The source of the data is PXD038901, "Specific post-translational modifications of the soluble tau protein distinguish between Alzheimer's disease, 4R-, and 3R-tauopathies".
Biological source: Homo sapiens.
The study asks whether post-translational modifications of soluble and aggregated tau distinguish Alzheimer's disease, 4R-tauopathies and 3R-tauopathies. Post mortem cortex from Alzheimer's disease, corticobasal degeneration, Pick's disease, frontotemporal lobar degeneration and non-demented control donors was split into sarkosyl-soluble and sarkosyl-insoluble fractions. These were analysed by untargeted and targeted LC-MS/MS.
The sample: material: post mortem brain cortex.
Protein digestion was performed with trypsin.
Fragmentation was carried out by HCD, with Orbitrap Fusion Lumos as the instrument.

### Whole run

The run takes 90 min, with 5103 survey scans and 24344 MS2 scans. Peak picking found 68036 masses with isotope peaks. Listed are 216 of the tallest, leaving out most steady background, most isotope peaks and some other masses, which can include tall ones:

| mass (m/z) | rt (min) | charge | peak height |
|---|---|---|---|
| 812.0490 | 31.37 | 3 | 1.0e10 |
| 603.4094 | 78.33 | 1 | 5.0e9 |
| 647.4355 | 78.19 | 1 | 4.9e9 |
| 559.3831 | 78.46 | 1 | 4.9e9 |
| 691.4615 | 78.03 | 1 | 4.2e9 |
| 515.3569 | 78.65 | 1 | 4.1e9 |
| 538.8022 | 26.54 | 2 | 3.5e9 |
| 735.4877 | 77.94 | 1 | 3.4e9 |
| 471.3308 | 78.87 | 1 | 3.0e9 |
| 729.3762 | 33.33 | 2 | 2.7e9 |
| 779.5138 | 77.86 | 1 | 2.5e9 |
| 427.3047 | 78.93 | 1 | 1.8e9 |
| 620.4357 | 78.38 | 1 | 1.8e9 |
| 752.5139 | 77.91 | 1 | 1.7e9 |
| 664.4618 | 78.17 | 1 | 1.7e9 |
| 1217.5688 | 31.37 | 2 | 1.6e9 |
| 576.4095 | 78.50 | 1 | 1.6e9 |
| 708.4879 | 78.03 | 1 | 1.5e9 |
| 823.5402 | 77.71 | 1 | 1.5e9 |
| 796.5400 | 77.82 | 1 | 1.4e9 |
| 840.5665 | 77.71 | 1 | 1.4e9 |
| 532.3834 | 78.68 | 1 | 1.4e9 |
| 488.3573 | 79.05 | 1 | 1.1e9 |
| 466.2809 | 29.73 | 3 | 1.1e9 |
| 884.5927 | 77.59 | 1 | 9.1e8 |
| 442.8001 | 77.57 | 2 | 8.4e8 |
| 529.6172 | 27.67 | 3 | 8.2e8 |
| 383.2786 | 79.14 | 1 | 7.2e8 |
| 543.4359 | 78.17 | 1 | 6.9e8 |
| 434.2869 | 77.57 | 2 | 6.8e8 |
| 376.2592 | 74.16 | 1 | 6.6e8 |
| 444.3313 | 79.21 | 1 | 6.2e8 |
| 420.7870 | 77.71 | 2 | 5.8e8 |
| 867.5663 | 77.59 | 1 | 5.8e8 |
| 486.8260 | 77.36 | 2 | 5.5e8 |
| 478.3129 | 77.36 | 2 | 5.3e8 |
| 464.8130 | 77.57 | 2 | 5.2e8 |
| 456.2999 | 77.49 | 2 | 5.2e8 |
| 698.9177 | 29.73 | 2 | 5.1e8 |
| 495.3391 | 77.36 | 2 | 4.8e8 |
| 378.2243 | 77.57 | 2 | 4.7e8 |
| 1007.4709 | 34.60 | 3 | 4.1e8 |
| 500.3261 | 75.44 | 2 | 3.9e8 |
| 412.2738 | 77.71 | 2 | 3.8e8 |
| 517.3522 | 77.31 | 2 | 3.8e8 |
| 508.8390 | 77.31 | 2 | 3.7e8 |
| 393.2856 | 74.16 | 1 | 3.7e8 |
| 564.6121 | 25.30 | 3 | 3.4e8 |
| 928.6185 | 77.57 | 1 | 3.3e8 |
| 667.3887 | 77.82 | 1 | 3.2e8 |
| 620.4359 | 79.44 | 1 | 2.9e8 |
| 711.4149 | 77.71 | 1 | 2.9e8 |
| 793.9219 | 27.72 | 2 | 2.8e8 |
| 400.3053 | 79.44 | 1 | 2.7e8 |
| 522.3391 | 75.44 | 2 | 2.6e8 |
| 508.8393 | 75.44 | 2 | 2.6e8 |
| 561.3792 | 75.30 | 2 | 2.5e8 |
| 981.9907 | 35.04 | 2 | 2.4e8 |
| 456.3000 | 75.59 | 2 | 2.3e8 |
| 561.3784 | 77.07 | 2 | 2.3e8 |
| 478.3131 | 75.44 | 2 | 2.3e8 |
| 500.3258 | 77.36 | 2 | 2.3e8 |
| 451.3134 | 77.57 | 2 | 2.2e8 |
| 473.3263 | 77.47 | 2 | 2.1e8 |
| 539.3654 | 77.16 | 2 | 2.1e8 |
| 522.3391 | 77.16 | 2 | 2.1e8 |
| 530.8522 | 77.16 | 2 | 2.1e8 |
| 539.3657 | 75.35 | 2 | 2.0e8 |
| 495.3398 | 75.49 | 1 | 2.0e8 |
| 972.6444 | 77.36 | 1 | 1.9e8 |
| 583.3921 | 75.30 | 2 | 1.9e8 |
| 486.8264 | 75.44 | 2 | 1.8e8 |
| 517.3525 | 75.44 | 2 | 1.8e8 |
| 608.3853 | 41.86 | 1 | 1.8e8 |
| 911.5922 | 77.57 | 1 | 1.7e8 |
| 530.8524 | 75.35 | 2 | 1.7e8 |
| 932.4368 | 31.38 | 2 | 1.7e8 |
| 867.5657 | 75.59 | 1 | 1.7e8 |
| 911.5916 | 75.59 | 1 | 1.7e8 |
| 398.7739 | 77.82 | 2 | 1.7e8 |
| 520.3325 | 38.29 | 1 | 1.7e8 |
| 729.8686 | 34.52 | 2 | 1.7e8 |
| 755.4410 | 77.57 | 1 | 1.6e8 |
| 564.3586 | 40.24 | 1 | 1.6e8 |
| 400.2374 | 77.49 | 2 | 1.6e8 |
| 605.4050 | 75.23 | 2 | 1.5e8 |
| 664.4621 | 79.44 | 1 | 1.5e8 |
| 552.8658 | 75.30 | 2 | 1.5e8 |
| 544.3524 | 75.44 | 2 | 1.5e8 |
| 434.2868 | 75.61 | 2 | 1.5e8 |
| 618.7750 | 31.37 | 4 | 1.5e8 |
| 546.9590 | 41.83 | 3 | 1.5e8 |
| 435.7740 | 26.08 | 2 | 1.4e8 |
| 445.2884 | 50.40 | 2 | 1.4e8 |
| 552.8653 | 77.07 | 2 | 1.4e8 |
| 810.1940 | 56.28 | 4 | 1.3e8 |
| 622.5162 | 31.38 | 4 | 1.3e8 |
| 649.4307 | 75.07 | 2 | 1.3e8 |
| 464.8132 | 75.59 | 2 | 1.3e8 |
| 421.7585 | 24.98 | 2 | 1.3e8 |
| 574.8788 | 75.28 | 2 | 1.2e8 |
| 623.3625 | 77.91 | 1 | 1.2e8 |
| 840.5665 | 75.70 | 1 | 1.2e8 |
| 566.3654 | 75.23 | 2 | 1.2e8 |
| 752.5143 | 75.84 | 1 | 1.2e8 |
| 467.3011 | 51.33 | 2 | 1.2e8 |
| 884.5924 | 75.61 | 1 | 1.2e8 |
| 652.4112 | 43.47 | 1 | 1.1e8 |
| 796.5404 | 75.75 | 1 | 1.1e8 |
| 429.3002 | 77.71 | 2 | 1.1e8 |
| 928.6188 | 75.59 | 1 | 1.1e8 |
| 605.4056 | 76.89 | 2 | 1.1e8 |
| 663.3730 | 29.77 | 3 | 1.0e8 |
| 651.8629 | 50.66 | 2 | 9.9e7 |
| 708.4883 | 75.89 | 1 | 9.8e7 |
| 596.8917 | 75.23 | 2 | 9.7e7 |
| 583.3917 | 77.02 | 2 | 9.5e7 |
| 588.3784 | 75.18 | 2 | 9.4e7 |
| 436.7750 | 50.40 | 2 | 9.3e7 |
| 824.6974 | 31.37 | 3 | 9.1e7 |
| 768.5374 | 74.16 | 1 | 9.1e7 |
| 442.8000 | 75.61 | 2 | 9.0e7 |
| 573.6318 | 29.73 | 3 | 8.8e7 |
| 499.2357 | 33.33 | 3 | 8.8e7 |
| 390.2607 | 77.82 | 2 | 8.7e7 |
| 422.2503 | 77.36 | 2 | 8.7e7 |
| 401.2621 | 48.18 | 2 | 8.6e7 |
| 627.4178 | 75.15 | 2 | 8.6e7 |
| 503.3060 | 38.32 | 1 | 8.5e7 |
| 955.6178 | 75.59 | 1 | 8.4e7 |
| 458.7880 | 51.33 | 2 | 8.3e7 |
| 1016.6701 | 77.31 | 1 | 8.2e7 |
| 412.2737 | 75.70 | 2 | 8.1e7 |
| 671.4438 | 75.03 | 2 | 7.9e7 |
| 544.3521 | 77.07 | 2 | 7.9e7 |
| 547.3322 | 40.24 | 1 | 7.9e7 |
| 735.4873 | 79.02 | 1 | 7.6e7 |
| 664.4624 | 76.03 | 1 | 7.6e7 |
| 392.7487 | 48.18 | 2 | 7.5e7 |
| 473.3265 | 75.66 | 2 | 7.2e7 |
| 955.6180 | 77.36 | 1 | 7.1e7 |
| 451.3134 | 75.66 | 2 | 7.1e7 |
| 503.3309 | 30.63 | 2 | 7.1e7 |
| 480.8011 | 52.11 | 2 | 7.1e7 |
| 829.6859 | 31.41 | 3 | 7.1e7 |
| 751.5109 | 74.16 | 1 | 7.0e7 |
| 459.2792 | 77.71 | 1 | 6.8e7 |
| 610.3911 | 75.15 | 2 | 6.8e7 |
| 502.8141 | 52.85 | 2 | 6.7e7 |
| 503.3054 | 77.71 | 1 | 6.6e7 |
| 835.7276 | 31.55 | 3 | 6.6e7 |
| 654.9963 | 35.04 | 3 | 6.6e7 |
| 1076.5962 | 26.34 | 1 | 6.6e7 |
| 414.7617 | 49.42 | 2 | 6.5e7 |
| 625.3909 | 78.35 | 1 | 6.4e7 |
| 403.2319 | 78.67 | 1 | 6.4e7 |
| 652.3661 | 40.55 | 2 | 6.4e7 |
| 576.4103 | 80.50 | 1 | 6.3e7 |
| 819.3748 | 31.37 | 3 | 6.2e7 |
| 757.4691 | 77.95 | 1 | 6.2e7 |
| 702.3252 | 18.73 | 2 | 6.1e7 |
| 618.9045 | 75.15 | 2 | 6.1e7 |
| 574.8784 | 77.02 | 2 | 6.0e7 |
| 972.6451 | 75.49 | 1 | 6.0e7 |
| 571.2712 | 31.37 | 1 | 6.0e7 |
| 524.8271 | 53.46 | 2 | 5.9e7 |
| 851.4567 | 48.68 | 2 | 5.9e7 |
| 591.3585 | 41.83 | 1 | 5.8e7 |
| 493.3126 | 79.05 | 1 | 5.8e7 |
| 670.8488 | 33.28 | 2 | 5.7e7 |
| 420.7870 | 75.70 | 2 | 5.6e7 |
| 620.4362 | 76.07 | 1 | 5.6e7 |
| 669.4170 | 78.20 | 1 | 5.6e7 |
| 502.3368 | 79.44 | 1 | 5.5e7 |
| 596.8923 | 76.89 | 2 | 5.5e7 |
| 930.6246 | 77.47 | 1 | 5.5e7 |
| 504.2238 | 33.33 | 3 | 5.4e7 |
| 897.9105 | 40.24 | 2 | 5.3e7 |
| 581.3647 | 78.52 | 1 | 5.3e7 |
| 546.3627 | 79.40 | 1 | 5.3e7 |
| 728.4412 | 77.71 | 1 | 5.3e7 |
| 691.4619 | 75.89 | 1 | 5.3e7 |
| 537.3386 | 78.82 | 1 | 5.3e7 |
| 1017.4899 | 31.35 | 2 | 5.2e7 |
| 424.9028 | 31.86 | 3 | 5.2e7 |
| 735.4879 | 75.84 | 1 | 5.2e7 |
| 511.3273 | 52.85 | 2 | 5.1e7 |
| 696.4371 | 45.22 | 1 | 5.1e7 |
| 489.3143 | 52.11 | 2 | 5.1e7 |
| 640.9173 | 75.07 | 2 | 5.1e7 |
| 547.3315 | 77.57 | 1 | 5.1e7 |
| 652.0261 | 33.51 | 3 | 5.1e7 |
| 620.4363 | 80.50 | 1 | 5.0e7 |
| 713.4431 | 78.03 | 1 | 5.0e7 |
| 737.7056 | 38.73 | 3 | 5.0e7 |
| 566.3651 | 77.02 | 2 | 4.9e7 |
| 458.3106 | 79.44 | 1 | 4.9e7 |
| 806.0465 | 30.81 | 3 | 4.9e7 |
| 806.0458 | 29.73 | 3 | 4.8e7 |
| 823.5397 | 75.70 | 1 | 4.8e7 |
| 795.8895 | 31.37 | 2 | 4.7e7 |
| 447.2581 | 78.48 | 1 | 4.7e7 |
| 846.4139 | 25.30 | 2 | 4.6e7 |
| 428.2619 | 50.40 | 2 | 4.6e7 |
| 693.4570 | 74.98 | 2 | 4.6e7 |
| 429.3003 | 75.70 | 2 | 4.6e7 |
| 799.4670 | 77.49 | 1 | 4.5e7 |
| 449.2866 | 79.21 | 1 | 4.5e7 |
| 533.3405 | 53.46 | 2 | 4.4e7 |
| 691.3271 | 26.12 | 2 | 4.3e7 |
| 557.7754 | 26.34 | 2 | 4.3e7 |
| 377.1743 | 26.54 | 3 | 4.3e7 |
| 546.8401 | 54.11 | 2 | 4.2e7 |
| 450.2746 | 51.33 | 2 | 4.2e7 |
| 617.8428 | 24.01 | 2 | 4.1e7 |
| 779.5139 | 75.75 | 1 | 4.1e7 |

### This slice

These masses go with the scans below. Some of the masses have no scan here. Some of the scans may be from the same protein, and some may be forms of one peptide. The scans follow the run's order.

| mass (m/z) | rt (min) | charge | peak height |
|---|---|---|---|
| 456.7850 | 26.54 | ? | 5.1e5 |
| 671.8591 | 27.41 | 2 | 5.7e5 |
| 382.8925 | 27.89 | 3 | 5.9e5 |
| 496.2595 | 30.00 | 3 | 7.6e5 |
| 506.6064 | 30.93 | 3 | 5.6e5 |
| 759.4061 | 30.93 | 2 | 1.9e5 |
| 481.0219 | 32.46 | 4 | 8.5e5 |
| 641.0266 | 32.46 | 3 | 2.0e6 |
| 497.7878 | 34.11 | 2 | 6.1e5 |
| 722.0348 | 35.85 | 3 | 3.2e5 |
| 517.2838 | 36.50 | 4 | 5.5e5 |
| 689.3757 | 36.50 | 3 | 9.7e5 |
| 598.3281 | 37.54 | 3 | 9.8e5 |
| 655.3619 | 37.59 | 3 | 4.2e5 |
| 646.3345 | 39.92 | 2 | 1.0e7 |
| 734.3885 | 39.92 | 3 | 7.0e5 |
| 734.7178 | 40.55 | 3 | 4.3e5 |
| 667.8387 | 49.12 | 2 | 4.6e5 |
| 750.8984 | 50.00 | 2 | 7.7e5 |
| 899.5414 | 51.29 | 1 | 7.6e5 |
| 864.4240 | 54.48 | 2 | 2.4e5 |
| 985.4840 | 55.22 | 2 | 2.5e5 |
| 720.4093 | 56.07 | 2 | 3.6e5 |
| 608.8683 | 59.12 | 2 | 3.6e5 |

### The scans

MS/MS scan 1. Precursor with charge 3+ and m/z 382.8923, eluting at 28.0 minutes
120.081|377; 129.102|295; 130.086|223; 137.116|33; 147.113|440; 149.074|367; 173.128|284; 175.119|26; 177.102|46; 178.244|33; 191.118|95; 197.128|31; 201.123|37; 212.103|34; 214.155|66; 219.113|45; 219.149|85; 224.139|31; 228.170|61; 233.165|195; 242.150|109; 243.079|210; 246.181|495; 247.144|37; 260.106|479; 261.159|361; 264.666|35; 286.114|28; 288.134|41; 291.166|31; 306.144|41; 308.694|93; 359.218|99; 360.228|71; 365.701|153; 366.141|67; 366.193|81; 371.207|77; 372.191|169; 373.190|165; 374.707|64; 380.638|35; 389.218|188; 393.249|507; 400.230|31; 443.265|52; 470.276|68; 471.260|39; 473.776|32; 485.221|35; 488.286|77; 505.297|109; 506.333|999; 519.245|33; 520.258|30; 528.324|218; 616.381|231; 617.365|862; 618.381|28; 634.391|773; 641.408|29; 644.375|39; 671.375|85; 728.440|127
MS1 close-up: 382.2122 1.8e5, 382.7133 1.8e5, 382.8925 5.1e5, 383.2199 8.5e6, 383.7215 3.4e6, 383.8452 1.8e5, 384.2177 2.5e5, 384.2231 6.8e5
Candidates, best first:
1. SIAFSLPQRK, 60%
2. anything else, 40%
Source protein: Vesicle-fusing ATPase (NSF, P46459), if the peptide is right
Annotation: y_1 = 147.113 | y_4 = 528.324 | y_4++ = 264.666 | y_5 = 641.408 | y_6 = 728.440 | y_8++ = 473.776 | b_2 = 201.123 | y_1-H2O = 129.102 | y_1-NH3 = 130.086 | a_2 = 173.128 | imm F = 120.081

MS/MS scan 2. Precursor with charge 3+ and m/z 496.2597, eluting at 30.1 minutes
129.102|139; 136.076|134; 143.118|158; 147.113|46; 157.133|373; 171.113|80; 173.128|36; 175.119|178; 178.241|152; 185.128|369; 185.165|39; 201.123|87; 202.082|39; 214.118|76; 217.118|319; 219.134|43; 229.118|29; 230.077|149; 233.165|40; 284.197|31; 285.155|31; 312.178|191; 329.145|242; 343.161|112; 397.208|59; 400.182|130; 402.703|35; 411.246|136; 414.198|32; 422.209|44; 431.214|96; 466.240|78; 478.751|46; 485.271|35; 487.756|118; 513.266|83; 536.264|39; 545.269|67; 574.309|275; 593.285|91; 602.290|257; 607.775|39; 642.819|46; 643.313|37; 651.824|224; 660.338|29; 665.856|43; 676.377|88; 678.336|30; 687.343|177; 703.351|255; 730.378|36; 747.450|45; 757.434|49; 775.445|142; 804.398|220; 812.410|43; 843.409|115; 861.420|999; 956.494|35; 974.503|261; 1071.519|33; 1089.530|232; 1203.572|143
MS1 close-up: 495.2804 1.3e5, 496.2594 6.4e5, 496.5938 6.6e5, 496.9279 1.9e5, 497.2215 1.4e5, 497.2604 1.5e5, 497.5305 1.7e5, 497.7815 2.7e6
Candidates, best first:
1. ALVNMPGPSSESLGK, 55%
2. anything else, 45%
Source protein: Exonuclease V (EXO5, Q9H790), if the peptide is right
Annotation: y_1 = 147.113 | y_8 = 804.398 | y_8++ = 402.703 | y_9 = 861.420 | y_9++ = 431.214 | y_11 = 1089.530 | y_11++ = 545.269 | y_12 = 1203.572 | y_12++ = 602.290 | y_13++ = 651.824 | b_2 = 185.128 | b_3 = 284.197 | y_1-H2O = 129.102 | y_9-H2O = 843.409 | y_9-H2O++ = 422.209 | y_11-H2O = 1071.519 | y_11-H2O++ = 536.264 | y_12-H2O++ = 593.285 | y_13-H2O++ = 642.819 | y_13-NH3++ = 643.313 | a_2 = 157.133 | int LG-CO = 143.118 | int LG = 171.113 | int SL-CO = 173.128 | int SL = 201.123 | int VN = 214.118 | int GPSS = 329.145

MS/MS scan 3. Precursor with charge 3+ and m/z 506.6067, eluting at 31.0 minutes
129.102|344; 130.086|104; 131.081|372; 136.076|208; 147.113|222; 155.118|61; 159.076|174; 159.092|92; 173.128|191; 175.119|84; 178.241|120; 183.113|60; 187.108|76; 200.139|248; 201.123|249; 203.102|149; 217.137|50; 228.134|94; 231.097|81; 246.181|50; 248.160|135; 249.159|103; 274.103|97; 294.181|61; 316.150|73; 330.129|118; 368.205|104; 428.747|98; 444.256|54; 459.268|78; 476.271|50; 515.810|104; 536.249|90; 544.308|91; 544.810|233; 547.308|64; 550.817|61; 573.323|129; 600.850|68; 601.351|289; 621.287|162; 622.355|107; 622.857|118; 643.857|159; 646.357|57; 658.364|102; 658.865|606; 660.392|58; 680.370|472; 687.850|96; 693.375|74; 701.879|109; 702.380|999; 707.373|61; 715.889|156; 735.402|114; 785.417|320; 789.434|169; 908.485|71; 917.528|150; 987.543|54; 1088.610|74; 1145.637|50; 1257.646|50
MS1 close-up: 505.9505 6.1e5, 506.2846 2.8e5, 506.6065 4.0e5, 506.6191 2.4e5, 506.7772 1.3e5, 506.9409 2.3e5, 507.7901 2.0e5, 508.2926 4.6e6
Candidates, best first:
1. SADVDIKELAVETK, 99%
Source protein: Vesicle-fusing ATPase (NSF, P46459)
Annotation: y_1 = 147.113 | y_2 = 248.160 | y_4 = 476.271 | y_5 = 547.308 | y_6 = 660.392 | y_7 = 789.434 | y_8 = 917.528 | y_8++ = 459.268 | y_9++ = 515.810 | y_10 = 1145.637 | y_10++ = 573.323 | y_11++ = 622.857 | y_12++ = 680.370 | y_13++ = 715.889 | b_2 = 159.076 | b_3 = 274.103 | y_1-H2O = 129.102 | y_1-NH3 = 130.086 | y_13-NH3++ = 707.373 | a_2 = 131.081 | int DVD = 330.129

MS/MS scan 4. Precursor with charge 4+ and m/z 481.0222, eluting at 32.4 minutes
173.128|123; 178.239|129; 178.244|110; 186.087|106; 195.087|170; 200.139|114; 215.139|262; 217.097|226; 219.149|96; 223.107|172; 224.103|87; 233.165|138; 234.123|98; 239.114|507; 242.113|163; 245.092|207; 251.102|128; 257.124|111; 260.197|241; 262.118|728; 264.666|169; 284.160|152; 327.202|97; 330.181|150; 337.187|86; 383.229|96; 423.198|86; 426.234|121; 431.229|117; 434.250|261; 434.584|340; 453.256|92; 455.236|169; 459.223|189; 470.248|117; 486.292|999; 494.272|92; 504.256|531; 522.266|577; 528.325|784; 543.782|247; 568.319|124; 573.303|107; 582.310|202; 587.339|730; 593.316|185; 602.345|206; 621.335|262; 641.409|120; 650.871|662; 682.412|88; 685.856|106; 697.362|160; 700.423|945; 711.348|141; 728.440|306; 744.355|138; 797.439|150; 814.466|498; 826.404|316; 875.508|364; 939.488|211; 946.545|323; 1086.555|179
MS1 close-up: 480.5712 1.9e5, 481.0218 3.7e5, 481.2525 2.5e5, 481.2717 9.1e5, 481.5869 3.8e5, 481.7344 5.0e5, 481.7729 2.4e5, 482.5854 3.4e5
Candidates, best first:
1. THPSVVPGSIAFSLPQRK, 99%
Source protein: Vesicle-fusing ATPase (NSF, P46459)
Annotation: y_4 = 528.325 | y_4++ = 264.666 | y_5 = 641.409 | y_6 = 728.440 | y_7 = 875.508 | y_8 = 946.545 | y_11++ = 602.345 | y_12++ = 650.871 | y_12+++ = 434.250 | b_2 = 239.114 | b_4 = 423.198 | b_5 = 522.266 | b_6 = 621.335 | b_5-H2O = 504.256 | a_5 = 494.272 | int PGS-H2O = 224.103 | int PGS = 242.113 | int PSV = 284.160 | int PSVV = 383.229 | int SLPQ = 426.234 | y_12+++ isotope = 434.584
Probable co-eluting peptide: FNITPEIK (2+), giving y_2 = 260.197 | b_2 = 262.118 | y_4 = 486.292 | b_5 = 573.303 | y_5 = 587.339 | y_6 = 700.423 | y_7 = 814.466

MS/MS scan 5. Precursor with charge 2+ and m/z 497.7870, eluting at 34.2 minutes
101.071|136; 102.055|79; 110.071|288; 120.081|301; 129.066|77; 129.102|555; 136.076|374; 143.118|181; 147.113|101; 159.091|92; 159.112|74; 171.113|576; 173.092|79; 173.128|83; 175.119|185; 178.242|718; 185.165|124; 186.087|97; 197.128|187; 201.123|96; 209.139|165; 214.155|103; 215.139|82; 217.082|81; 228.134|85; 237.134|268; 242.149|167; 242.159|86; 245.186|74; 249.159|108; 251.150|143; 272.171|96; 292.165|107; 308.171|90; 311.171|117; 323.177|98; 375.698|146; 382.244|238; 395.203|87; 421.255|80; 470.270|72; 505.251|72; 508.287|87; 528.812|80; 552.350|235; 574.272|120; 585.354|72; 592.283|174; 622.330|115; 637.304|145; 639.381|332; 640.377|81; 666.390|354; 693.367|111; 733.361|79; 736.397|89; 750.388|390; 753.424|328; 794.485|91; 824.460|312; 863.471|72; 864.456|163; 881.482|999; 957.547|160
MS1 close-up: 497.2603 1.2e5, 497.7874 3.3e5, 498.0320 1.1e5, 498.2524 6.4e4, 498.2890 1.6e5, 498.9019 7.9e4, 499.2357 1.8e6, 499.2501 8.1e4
Candidates, best first:
1. LGANSGLHII, 99%
Source protein: Vesicle-fusing ATPase (NSF, P46459)
Annotation: y_2 = 245.186 | y_3 = 382.244 | y_5 = 552.350 | y_6 = 639.381 | y_7 = 753.424 | y_8 = 824.460 | y_9 = 881.482 | b_2 = 171.113 | b_3 = 242.149 | b_8 = 750.388 | b_8++ = 375.698 | b_9 = 863.471 | y_7-NH3 = 736.397 | y_9-NH3 = 864.456 | b_8-NH3 = 733.361 | a_2 = 143.118 | a_3 = 214.155 | int GA-CO = 101.071 | int GA = 129.066 | int AN = 186.087 | int LH = 251.150 | int GLH = 308.171 | int SGLH = 395.203 | int GLHI = 421.255 | imm H = 110.071

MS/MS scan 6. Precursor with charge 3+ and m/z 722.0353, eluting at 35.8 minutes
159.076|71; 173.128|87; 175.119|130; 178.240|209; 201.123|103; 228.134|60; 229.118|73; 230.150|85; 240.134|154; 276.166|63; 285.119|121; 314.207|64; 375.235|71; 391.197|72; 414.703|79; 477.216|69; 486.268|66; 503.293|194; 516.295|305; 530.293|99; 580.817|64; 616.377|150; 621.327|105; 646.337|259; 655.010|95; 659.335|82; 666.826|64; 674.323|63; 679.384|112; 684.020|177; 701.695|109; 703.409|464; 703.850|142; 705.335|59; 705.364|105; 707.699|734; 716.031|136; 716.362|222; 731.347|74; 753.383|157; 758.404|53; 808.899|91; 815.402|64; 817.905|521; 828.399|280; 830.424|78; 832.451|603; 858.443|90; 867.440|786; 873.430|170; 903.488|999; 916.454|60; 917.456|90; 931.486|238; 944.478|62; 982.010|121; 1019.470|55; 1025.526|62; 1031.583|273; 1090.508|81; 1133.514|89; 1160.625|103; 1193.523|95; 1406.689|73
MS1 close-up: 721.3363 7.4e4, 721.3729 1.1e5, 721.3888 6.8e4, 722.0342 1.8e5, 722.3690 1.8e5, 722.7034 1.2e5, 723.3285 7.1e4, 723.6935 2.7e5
Candidates, best first:
1. [+43.0058]-ASTKVEVDMEKAESLQVTR, 80%
2. anything else, 20%
Source protein: Vesicle-fusing ATPase (NSF, P46459), if the peptide is right
Annotation: y_1 = 175.119 | y_2 = 276.166 | y_3 = 375.235 | y_4 = 503.293 | y_5 = 616.377 | y_6 = 703.409 | y_7 = 832.451 | y_8 = 903.488 | y_9 = 1031.583 | y_9++ = 516.295 | y_10 = 1160.625 | y_10++ = 580.817 | y_11++ = 646.337 | y_12 = 1406.689 | y_12++ = 703.850 | y_13++ = 753.383 | y_14++ = 817.905 | y_15++ = 867.440 | y_16++ = 931.486 | y_16+++ = 621.327 | y_17++ = 982.010 | y_17+++ = 655.010 | y_18++ = 1025.526 | y_18+++ = 684.020 | b_5 = 530.293 | b_6 = 659.335 | b_7 = 758.404 | b_8 = 873.430 | b_10 = 1133.514 | b_12++ = 666.826 | b_13++ = 731.347 | y_4-NH3 = 486.268 | y_14-H2O++ = 808.899 | b_3-H2O = 285.119 | precursor-H2O+++ = 716.031 | precursor-NH3+++ = 716.362 | int SL-CO = 173.128 | int SL = 201.123 | int QV = 228.134 | int VE = 229.118 | int TK = 230.150

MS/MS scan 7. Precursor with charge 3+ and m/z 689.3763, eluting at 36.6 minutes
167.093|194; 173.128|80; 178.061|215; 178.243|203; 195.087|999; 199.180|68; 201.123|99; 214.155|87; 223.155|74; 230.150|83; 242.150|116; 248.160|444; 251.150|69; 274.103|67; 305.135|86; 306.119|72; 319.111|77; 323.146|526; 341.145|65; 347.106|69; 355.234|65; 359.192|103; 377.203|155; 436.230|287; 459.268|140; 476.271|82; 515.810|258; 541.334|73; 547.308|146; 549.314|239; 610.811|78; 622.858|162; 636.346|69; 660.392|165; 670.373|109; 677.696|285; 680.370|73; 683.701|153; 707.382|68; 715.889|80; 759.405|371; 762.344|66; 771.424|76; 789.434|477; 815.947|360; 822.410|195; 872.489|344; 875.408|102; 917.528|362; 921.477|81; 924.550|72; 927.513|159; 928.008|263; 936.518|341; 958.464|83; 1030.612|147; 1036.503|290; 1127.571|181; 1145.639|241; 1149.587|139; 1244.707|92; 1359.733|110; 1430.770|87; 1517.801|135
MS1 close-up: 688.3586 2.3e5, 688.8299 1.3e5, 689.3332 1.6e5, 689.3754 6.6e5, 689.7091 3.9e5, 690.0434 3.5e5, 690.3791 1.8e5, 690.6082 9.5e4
Against scan 3, the neutral mass is about 548.31 Da heavier. The peaks in common include that scan's y_7, y_8, y_8++, y_9++, y_10, y_11++, y_12++ and y_13++. Shifted by that mass: that scan's b_2 to 707.382 (b_7 here), b_3 to 822.410 (b_8 here).
Candidates, best first:
1. GHQLLSADVDIKELAVETK, 99%
Source protein: Vesicle-fusing ATPase (NSF, P46459)
Annotation: y_2 = 248.160 | y_3 = 377.203 | y_4 = 476.271 | y_5 = 547.308 | y_6 = 660.392 | y_7 = 789.434 | y_8 = 917.528 | y_8++ = 459.268 | y_9 = 1030.612 | y_9++ = 515.810 | y_10 = 1145.639 | y_11 = 1244.707 | y_11++ = 622.858 | y_12 = 1359.733 | y_12++ = 680.370 | y_13 = 1430.770 | y_13++ = 715.889 | y_14 = 1517.801 | y_14++ = 759.405 | y_15++ = 815.947 | y_16++ = 872.489 | y_17++ = 936.518 | b_2 = 195.087 | b_3 = 323.146 | b_4 = 436.230 | b_5 = 549.314 | b_6 = 636.346 | b_7 = 707.382 | b_8 = 822.410 | b_9 = 921.477 | b_10 = 1036.503 | b_11 = 1149.587 | y_2-H2O = 230.150 | y_3-H2O = 359.192 | y_7-H2O = 771.424 | y_17-H2O++ = 927.513 | y_17-NH3++ = 928.008 | b_3-H2O = 305.135 | b_3-NH3 = 306.119 | a_2 = 167.093 | precursor-NH3+++ = 683.701 | int LS-CO = 173.128 | int LS = 201.123 | int QL-CO = 214.155 | int QL = 242.150 | int SAD = 274.103 | int QLL = 355.234

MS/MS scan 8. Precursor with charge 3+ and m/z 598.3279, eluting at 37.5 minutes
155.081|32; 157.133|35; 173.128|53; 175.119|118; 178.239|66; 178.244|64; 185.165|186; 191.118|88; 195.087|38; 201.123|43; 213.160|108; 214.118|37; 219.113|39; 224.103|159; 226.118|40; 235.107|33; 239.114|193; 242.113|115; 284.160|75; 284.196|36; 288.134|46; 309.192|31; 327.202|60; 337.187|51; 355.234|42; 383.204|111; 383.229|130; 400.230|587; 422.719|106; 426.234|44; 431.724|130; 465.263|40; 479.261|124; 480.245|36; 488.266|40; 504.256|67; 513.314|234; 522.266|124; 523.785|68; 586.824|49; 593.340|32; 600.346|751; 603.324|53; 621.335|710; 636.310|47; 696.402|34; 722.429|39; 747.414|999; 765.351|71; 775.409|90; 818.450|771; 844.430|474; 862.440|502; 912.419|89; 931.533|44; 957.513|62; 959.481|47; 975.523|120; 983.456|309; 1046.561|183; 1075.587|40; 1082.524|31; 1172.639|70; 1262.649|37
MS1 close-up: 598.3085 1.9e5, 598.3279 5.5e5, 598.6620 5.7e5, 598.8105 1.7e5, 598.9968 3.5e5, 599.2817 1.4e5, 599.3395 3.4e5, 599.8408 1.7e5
Against scan 4, this peptide measures about 128.10 Da lighter. Shared peaks include scan 4's b_2, b_5 and b_6. Shifted by that mass: scan 4's y_4 to 400.230 (y_3 here), y_5 to 513.314 (y_4 here), y_6 to 600.346 (y_5 here), y_7 to 747.414 (y_6 here), y_8 to 818.450 (y_7 here).
Candidates, best first:
1. THPSVVPGSIAFSLPQR, 99%
Source protein: Vesicle-fusing ATPase (NSF, P46459)
Annotation: y_1 = 175.119 | y_3 = 400.230 | y_4 = 513.314 | y_5 = 600.346 | y_6 = 747.414 | y_7 = 818.450 | y_8 = 931.533 | y_10 = 1075.587 | y_11 = 1172.639 | y_11++ = 586.824 | b_2 = 239.114 | b_5 = 522.266 | b_6 = 621.335 | b_8 = 775.409 | b_9 = 862.440 | b_9++ = 431.724 | b_10 = 975.523 | b_10++ = 488.266 | b_11 = 1046.561 | b_11++ = 523.785 | y_3-NH3 = 383.204 | b_5-H2O = 504.256 | b_6-H2O = 603.324 | b_9-H2O = 844.430 | b_9-H2O++ = 422.719 | b_10-H2O = 957.513 | b_10-H2O++ = 479.261 | b_13-H2O = 1262.649 | a_6 = 593.340 | int PG = 155.081 | int SI-CO = 173.128 | int AF-CO = 191.118 | int SI = 201.123 | int AF = 219.113 | int PGS-H2O = 224.103 | int PQ = 226.118 | int FS = 235.107 | int PGS = 242.113 | int PSV = 284.160 | int PSVV = 383.229 | int SLPQ = 426.234

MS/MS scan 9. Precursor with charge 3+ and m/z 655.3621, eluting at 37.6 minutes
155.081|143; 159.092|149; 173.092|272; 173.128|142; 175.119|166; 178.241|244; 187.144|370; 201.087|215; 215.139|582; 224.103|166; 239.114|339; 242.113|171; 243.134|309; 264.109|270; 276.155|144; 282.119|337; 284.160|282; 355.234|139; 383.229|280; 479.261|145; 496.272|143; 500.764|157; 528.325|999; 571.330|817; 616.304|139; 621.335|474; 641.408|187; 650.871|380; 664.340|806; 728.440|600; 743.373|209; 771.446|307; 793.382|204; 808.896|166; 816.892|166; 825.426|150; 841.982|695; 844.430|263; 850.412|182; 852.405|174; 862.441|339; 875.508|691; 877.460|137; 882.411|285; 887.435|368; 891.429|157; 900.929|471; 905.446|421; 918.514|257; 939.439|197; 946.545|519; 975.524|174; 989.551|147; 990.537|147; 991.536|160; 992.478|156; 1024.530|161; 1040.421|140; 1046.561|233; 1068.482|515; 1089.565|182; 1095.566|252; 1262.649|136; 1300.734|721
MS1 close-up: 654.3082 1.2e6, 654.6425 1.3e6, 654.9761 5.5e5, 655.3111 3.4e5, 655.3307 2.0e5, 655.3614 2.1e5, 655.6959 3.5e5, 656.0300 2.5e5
Candidates, best first:
1. [+43.0058]-THPSVVPGSIAFSLPQRK, 30%
2. anything else, 70%
Source protein: Vesicle-fusing ATPase (NSF, P46459), if the peptide is right
Annotation: y_4 = 528.325 | y_5 = 641.408 | y_6 = 728.440 | y_7 = 875.508 | y_8 = 946.545 | y_12 = 1300.734 | y_12++ = 650.871 | y_16++ = 841.982 | b_2 = 282.119 | b_6 = 664.340 | b_9 = 905.446 | b_11 = 1089.565 | b_2-H2O = 264.109 | b_9-H2O = 887.435 | b_10-H2O++ = 500.764 | int PGS-H2O = 224.103 | int PGS = 242.113 | int PSV = 284.160 | int PSVV = 383.229

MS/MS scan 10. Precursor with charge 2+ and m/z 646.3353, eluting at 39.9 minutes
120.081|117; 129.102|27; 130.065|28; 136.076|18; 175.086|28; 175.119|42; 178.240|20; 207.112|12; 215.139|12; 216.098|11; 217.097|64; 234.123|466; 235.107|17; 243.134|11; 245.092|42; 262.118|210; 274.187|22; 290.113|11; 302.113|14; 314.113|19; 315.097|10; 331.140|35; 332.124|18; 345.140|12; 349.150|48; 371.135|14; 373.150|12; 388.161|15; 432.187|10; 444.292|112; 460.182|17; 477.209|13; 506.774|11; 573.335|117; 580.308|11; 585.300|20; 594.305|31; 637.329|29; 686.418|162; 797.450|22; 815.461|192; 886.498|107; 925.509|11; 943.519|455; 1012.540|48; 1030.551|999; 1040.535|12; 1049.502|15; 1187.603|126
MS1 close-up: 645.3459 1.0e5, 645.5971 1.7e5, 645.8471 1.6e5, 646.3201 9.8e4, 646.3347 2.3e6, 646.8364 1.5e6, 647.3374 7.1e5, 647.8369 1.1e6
Candidates, best first:
1. NFSGAELEGLVR, 99%
Source protein: Vesicle-fusing ATPase (NSF, P46459)
Annotation: y_1 = 175.119 | y_2 = 274.187 | y_4 = 444.292 | y_5 = 573.335 | y_6 = 686.418 | y_7 = 815.461 | y_8 = 886.498 | y_9 = 943.519 | y_10 = 1030.551 | b_2 = 262.118 | b_3 = 349.150 | b_5 = 477.209 | y_7-H2O = 797.450 | y_9-H2O = 925.509 | y_10-H2O = 1012.540 | y_10-H2O++ = 506.774 | y_11-H2O++ = 580.308 | b_2-NH3 = 245.092 | b_3-H2O = 331.140 | b_3-NH3 = 332.124 | b_4-H2O = 388.161 | b_5-NH3 = 460.182 | a_2 = 234.123 | precursor-H2O++ = 637.329 | int FS-CO = 207.112 | int EL-CO = 215.139 | int SGA = 216.098 | int FS-H2O = 217.097 | int FS = 235.107 | int EL = 243.134 | int SGAE = 345.140 | imm F = 120.081

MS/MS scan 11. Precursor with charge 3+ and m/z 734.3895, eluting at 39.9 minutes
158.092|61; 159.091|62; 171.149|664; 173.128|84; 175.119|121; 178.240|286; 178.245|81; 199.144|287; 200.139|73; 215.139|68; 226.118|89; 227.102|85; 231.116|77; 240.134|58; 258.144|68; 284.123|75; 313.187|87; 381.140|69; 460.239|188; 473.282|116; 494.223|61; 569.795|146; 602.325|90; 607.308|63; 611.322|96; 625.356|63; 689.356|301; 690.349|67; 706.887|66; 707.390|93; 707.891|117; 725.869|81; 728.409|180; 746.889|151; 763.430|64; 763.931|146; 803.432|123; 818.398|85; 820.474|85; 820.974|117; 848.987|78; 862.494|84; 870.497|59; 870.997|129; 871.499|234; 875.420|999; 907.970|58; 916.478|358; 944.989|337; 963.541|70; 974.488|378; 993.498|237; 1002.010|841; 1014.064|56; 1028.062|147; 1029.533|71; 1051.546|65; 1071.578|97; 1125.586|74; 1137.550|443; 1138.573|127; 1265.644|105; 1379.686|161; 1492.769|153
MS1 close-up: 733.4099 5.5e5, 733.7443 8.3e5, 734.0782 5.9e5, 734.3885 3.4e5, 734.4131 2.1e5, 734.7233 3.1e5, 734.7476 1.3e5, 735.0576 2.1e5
Candidates, best first:
1. VVNGPEILNKYVGESEANIR, 99%
Source protein: Vesicle-fusing ATPase (NSF, P46459)
Annotation: y_1 = 175.119 | y_4 = 473.282 | y_5 = 602.325 | y_6 = 689.356 | y_7 = 818.398 | y_8 = 875.420 | y_9 = 974.488 | y_10 = 1137.550 | y_11 = 1265.644 | y_12 = 1379.686 | y_12++ = 690.349 | y_13 = 1492.769 | y_13++ = 746.889 | y_14++ = 803.432 | y_16++ = 916.478 | y_17++ = 944.989 | y_18++ = 1002.010 | y_19++ = 1051.546 | b_2 = 199.144 | b_3 = 313.187 | y_1-NH3 = 158.092 | y_16-NH3++ = 907.970 | y_18-NH3++ = 993.498 | a_2 = 171.149 | int PE = 227.102 | int GPE = 284.123

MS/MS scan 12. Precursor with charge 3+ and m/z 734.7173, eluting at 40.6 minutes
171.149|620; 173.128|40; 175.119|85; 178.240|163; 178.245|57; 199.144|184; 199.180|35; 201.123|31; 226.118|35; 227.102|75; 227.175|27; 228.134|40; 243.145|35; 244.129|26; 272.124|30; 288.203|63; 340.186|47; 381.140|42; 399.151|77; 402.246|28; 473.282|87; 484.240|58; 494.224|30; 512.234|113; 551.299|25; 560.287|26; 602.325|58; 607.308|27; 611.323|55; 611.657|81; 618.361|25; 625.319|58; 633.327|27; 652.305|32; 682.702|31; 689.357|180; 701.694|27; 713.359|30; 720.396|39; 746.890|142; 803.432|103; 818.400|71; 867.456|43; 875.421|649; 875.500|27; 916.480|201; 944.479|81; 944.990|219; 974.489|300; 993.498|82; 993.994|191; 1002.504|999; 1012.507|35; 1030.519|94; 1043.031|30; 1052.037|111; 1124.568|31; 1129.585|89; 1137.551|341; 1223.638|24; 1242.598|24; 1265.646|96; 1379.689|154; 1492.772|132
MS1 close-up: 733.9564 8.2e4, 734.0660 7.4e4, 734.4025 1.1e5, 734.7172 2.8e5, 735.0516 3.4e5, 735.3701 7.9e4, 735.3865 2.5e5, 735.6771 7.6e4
Against scan 11, this peptide measures about 0.98 Da heavier. Recurring here: scan 11's y_10, y_11, y_12, y_13, y_13++, y_14++, y_16++ and y_17++. Shifted by that mass, divided by the ion's charge: scan 11's y_18++ to 1002.504, y_19++ to 1052.037.
Candidates, best first:
1. VVN[+0.9840]GPEILNKYVGESEANIR, 99%
Source protein: Vesicle-fusing ATPase (NSF, P46459)
Annotation: y_1 = 175.119 | y_2 = 288.203 | y_3 = 402.246 | y_4 = 473.282 | y_5 = 602.325 | y_6 = 689.357 | y_7 = 818.400 | y_8 = 875.421 | y_9 = 974.489 | y_10 = 1137.551 | y_11 = 1265.646 | y_11++ = 633.327 | y_12 = 1379.689 | y_13 = 1492.772 | y_13++ = 746.890 | y_14++ = 803.432 | y_16++ = 916.480 | y_17++ = 944.990 | y_18++ = 1002.504 | y_19++ = 1052.037 | y_19+++ = 701.694 | b_2 = 199.144 | y_18-H2O++ = 993.498 | y_18-NH3++ = 993.994 | y_19-H2O++ = 1043.031 | a_2 = 171.149 | int IL-CO = 199.180 | int PE = 227.102 | int IL = 227.175 | int LN = 228.134 | int NK = 243.145 | int VN[+0.9840]G = 272.124 | int PEI = 340.186 | int N[+0.9840]GPE = 399.151

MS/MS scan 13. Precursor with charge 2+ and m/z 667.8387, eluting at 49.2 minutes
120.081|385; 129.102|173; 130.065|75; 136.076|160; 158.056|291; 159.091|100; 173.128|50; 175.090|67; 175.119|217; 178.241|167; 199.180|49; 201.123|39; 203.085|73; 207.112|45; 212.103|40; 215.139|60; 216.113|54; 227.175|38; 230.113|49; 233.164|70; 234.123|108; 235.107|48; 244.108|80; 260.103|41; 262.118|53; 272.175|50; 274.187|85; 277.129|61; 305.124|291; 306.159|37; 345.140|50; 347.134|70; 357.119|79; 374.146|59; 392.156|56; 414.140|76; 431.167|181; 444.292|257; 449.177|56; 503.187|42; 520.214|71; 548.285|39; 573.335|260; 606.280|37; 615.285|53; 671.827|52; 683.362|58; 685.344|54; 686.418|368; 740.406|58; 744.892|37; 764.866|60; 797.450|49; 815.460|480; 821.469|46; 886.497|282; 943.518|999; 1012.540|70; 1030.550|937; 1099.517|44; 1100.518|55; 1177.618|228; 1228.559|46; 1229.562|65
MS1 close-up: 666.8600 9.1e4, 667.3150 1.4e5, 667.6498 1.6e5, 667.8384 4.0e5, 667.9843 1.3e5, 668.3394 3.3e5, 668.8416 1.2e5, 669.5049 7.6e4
Against scan 10, the neutral mass is about 43.01 Da heavier. Recurring here: that scan's y_2, y_4, y_5, y_6, y_7, y_8, y_9 and y_10. Moved by the same mass: that scan's b_2 to 305.124, b_3 to 392.156, b_5 to 520.214.
Candidates, best first:
1. [+43.0058]-NFSGAELEGLVR, 90%
Source protein: Vesicle-fusing ATPase (NSF, P46459)
Annotation: y_1 = 175.119 | y_2 = 274.187 | y_4 = 444.292 | y_5 = 573.335 | y_6 = 686.418 | y_7 = 815.460 | y_8 = 886.497 | y_9 = 943.518 | y_10 = 1030.550 | y_11 = 1177.618 | b_1 = 158.056 | b_2 = 305.124 | b_3 = 392.156 | b_4 = 449.177 | b_5 = 520.214 | y_7-H2O = 797.450 | y_10-H2O = 1012.540 | b_3-H2O = 374.146 | b_4-H2O = 431.167 | b_5-NH3 = 503.187 | a_2 = 277.129 | int FS-CO = 207.112 | int FS = 235.107 | int SGAE = 345.140 | imm F = 120.081

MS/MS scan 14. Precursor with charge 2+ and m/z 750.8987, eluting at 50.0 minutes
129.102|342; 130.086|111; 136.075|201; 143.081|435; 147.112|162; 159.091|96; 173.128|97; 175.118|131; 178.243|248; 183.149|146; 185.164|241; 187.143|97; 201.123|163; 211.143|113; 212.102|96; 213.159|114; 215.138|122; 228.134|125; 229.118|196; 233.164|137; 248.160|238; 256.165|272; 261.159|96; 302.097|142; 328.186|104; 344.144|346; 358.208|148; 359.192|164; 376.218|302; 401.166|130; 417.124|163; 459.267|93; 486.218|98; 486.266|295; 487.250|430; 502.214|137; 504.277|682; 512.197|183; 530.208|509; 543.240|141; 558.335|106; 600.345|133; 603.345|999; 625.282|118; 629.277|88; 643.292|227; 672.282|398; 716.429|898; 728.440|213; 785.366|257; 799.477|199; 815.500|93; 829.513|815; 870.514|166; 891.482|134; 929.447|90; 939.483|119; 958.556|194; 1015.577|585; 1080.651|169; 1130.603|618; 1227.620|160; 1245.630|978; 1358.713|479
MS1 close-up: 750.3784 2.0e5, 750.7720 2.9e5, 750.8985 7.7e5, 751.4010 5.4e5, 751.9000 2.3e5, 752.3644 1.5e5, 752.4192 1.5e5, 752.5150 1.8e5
Candidates, best first:
1. [+43.0058]-VLDDGELLVQQTK, 90%
Source protein: Vesicle-fusing ATPase (NSF, P46459)
Annotation: y_1 = 147.112 | y_2 = 248.160 | y_3 = 376.218 | y_4 = 504.277 | y_5 = 603.345 | y_6 = 716.429 | y_7 = 829.513 | y_8 = 958.556 | y_9 = 1015.577 | y_10 = 1130.603 | y_11 = 1245.630 | y_12 = 1358.713 | b_1 = 143.081 | b_2 = 256.165 | b_4 = 486.218 | b_5 = 543.240 | b_6 = 672.282 | b_7 = 785.366 | y_1-H2O = 129.102 | y_1-NH3 = 130.086 | y_3-H2O = 358.208 | y_3-NH3 = 359.192 | y_4-H2O = 486.266 | y_4-NH3 = 487.250 | y_11-H2O = 1227.620 | int LV-CO = 185.164 | int LD-CO = 201.123 | int LV = 213.159 | int VQ = 228.134 | int LD = 229.118 | int DGE = 302.097 | int LDD = 344.144 | int LDDG = 401.166 | int DDGE = 417.124

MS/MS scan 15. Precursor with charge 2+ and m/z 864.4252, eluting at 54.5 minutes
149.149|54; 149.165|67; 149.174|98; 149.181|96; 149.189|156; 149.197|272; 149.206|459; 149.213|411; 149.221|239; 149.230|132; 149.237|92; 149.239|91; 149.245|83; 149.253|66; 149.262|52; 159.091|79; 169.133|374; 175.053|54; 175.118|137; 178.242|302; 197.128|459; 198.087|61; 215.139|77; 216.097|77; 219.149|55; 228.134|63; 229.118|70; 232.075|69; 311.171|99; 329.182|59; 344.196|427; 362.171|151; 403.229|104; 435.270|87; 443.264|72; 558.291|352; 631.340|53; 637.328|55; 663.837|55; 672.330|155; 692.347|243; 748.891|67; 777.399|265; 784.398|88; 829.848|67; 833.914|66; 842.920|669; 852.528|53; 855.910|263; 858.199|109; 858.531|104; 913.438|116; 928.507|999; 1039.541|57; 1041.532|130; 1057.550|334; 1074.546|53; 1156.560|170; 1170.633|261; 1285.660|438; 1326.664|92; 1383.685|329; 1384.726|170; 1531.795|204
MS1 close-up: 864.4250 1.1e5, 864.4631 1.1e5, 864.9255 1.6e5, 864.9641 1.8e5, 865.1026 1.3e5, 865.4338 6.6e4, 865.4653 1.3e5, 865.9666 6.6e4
Candidates, best first:
1. [+43.0058]-MGIGGLDKEFSDIFR, 85%
2. anything else, 15%
Source protein: Vesicle-fusing ATPase (NSF, P46459)
Annotation: y_1 = 175.118 | y_3 = 435.270 | y_5 = 637.328 | y_6 = 784.398 | y_7 = 913.438 | y_8 = 1041.532 | y_9 = 1156.560 | y_11 = 1326.664 | y_11++ = 663.837 | y_12 = 1383.685 | y_12++ = 692.347 | y_13++ = 748.891 | y_14++ = 777.399 | b_1 = 175.053 | b_2 = 232.075 | precursor-NH3++ = 855.910

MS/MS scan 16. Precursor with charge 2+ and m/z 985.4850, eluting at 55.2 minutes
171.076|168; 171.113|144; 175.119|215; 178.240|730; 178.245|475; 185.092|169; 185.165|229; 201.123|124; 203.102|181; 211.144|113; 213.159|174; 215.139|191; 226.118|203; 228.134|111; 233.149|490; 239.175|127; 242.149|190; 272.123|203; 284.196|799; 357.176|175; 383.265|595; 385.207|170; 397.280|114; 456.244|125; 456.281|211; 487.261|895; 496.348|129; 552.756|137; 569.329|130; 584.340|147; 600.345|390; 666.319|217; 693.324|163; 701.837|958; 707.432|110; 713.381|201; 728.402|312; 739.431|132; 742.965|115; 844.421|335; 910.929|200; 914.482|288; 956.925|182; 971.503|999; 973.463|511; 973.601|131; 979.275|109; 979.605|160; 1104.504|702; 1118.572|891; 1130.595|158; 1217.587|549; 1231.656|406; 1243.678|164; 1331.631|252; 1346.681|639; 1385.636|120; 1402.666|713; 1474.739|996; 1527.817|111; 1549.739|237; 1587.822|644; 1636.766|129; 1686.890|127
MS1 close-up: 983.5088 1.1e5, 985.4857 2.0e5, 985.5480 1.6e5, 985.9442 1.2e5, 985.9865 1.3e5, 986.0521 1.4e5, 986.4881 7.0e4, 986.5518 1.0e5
Candidates, best first:
1. KDVLQEMEMLNAFSTTI, 99%
Source protein: Vesicle-fusing ATPase (NSF, P46459)
Annotation: y_2 = 233.149 | b_4 = 456.281 | b_5 = 584.340 | b_6 = 713.381 | b_7 = 844.421 | b_8 = 973.463 | b_9 = 1104.504 | b_9++ = 552.756 | b_10 = 1217.587 | b_11 = 1331.631 | b_11++ = 666.319 | b_12 = 1402.666 | b_12++ = 701.837 | b_13 = 1549.739 | b_14 = 1636.766 | y_2-H2O = 215.139 | b_2-H2O = 226.118 | b_12-NH3 = 1385.636 | b_12-NH3++ = 693.324 | b_16-H2O++ = 910.929 | int DVLQ = 456.244

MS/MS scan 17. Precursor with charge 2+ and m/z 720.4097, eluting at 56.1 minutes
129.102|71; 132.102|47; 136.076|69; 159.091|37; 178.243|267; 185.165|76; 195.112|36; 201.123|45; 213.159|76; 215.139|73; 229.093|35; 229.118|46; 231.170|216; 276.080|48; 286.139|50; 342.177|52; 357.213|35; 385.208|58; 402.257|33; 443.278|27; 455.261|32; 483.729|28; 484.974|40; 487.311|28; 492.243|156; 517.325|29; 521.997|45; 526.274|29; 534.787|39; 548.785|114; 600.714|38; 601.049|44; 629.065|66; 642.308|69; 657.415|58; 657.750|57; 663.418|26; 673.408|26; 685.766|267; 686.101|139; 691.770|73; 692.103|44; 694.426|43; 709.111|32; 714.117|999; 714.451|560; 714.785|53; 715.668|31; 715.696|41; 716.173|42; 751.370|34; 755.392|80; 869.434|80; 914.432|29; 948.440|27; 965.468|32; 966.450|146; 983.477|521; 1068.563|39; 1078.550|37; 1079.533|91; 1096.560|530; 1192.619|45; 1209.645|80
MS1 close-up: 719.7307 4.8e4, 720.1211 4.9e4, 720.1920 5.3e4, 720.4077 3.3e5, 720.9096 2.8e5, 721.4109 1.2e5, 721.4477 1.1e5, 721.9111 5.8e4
Candidates, best first:
1. IDGVEQLNNILVI, 99%
Source protein: Vesicle-fusing ATPase (NSF, P46459)
Annotation: y_1 = 132.102 | y_2 = 231.170 | b_2 = 229.118 | b_3 = 286.139 | b_4 = 385.208 | b_6 = 642.308 | b_7 = 755.392 | b_8 = 869.434 | b_9 = 983.477 | b_10 = 1096.560 | b_11 = 1209.645 | y_2-H2O = 213.159 | b_9-H2O = 965.468 | b_9-NH3 = 966.450 | b_10-H2O = 1078.550 | b_10-NH3 = 1079.533 | b_11-NH3 = 1192.619 | a_2 = 201.123 | a_4 = 357.213 | a_10 = 1068.563 | int LNN = 342.177 | int LNNI = 455.261

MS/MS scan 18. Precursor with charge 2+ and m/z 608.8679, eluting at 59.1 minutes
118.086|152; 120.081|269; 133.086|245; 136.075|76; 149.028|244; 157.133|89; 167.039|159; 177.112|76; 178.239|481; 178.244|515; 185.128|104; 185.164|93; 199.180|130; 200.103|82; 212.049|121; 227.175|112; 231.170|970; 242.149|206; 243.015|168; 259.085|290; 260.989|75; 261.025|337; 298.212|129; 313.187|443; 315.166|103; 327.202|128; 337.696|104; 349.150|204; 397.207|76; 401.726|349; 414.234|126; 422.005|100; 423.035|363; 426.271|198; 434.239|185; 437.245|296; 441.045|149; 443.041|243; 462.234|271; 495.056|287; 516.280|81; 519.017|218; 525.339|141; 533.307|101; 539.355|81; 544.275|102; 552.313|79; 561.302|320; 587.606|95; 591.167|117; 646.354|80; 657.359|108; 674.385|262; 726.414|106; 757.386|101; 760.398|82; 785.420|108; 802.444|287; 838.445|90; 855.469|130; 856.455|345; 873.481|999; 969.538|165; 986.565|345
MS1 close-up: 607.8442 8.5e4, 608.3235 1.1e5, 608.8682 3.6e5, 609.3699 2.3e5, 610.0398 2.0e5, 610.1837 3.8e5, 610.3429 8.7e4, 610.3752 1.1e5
Candidates, best first:
1. FSNLVLQALLV, 99%
Source protein: Vesicle-fusing ATPase (NSF, P46459)
Annotation: y_1 = 118.086 | y_2 = 231.170 | b_3 = 349.150 | b_4 = 462.234 | b_5 = 561.302 | b_6 = 674.385 | b_7 = 802.444 | b_8 = 873.481 | b_9 = 986.565 | b_5-NH3 = 544.275 | b_6-NH3 = 657.359 | b_7-NH3 = 785.420 | b_8-H2O = 855.469 | b_8-NH3 = 856.455 | b_9-NH3 = 969.538 | a_4 = 434.239 | a_5 = 533.307 | int ALL = 298.212 | int LQA = 313.187 | int SNL = 315.166 | int NLV = 327.202 | int SNLV = 414.234 | int LQAL = 426.271 | imm F = 120.081

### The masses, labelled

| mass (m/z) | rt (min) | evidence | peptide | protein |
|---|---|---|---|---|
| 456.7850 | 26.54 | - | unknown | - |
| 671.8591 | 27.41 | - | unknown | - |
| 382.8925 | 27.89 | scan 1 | SIAFSLPQRK (uncertain) | NSF, if the peptide is right |
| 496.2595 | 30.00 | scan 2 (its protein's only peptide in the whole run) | ALVNMPGPSSESLGK (uncertain) | EXO5, if the peptide is right (rests on one peptide) |
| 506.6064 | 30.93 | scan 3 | SADVDIKELAVETK | NSF |
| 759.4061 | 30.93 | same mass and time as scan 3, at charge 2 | SADVDIKELAVETK | NSF |
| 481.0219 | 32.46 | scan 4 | THPSVVPGSIAFSLPQRK | NSF |
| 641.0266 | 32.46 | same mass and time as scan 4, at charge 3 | THPSVVPGSIAFSLPQRK | NSF |
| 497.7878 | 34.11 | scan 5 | LGANSGLHII | NSF |
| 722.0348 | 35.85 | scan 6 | [+43.0058]-ASTKVEVDMEKAESLQVTR (uncertain) | NSF, if the peptide is right |
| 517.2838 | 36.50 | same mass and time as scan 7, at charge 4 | GHQLLSADVDIKELAVETK | NSF |
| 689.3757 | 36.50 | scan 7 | GHQLLSADVDIKELAVETK | NSF |
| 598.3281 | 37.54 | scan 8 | THPSVVPGSIAFSLPQR | NSF |
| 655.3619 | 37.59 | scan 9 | [+43.0058]-THPSVVPGSIAFSLPQRK (only a guess) | NSF, if the peptide is right |
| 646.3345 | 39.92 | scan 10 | NFSGAELEGLVR | NSF |
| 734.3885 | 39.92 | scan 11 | VVNGPEILNKYVGESEANIR | NSF |
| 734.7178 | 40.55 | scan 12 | VVN[+0.9840]GPEILNKYVGESEANIR | NSF |
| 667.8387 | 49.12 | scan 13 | [+43.0058]-NFSGAELEGLVR | NSF |
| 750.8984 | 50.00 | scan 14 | [+43.0058]-VLDDGELLVQQTK | NSF |
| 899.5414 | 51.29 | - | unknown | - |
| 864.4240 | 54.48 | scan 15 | [+43.0058]-MGIGGLDKEFSDIFR | NSF |
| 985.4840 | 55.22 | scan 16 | KDVLQEMEMLNAFSTTI | NSF |
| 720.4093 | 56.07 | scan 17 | IDGVEQLNNILVI | NSF |
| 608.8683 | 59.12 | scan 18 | FSNLVLQALLV | NSF |

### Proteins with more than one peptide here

- Scans 3, 4, 5, 7, 8, 10, 11, 12, 13, 14, 15, 16, 17 and 18: 12 peptides of Vesicle-fusing ATPase (NSF, P46459). These scans cover residues 51-68, 218-232, 284-303, 316-325, 358-370, 416-446, 517-529, 618-628 and 649-665 of its 744 residues. Scans 1, 6 and 9 may belong here too.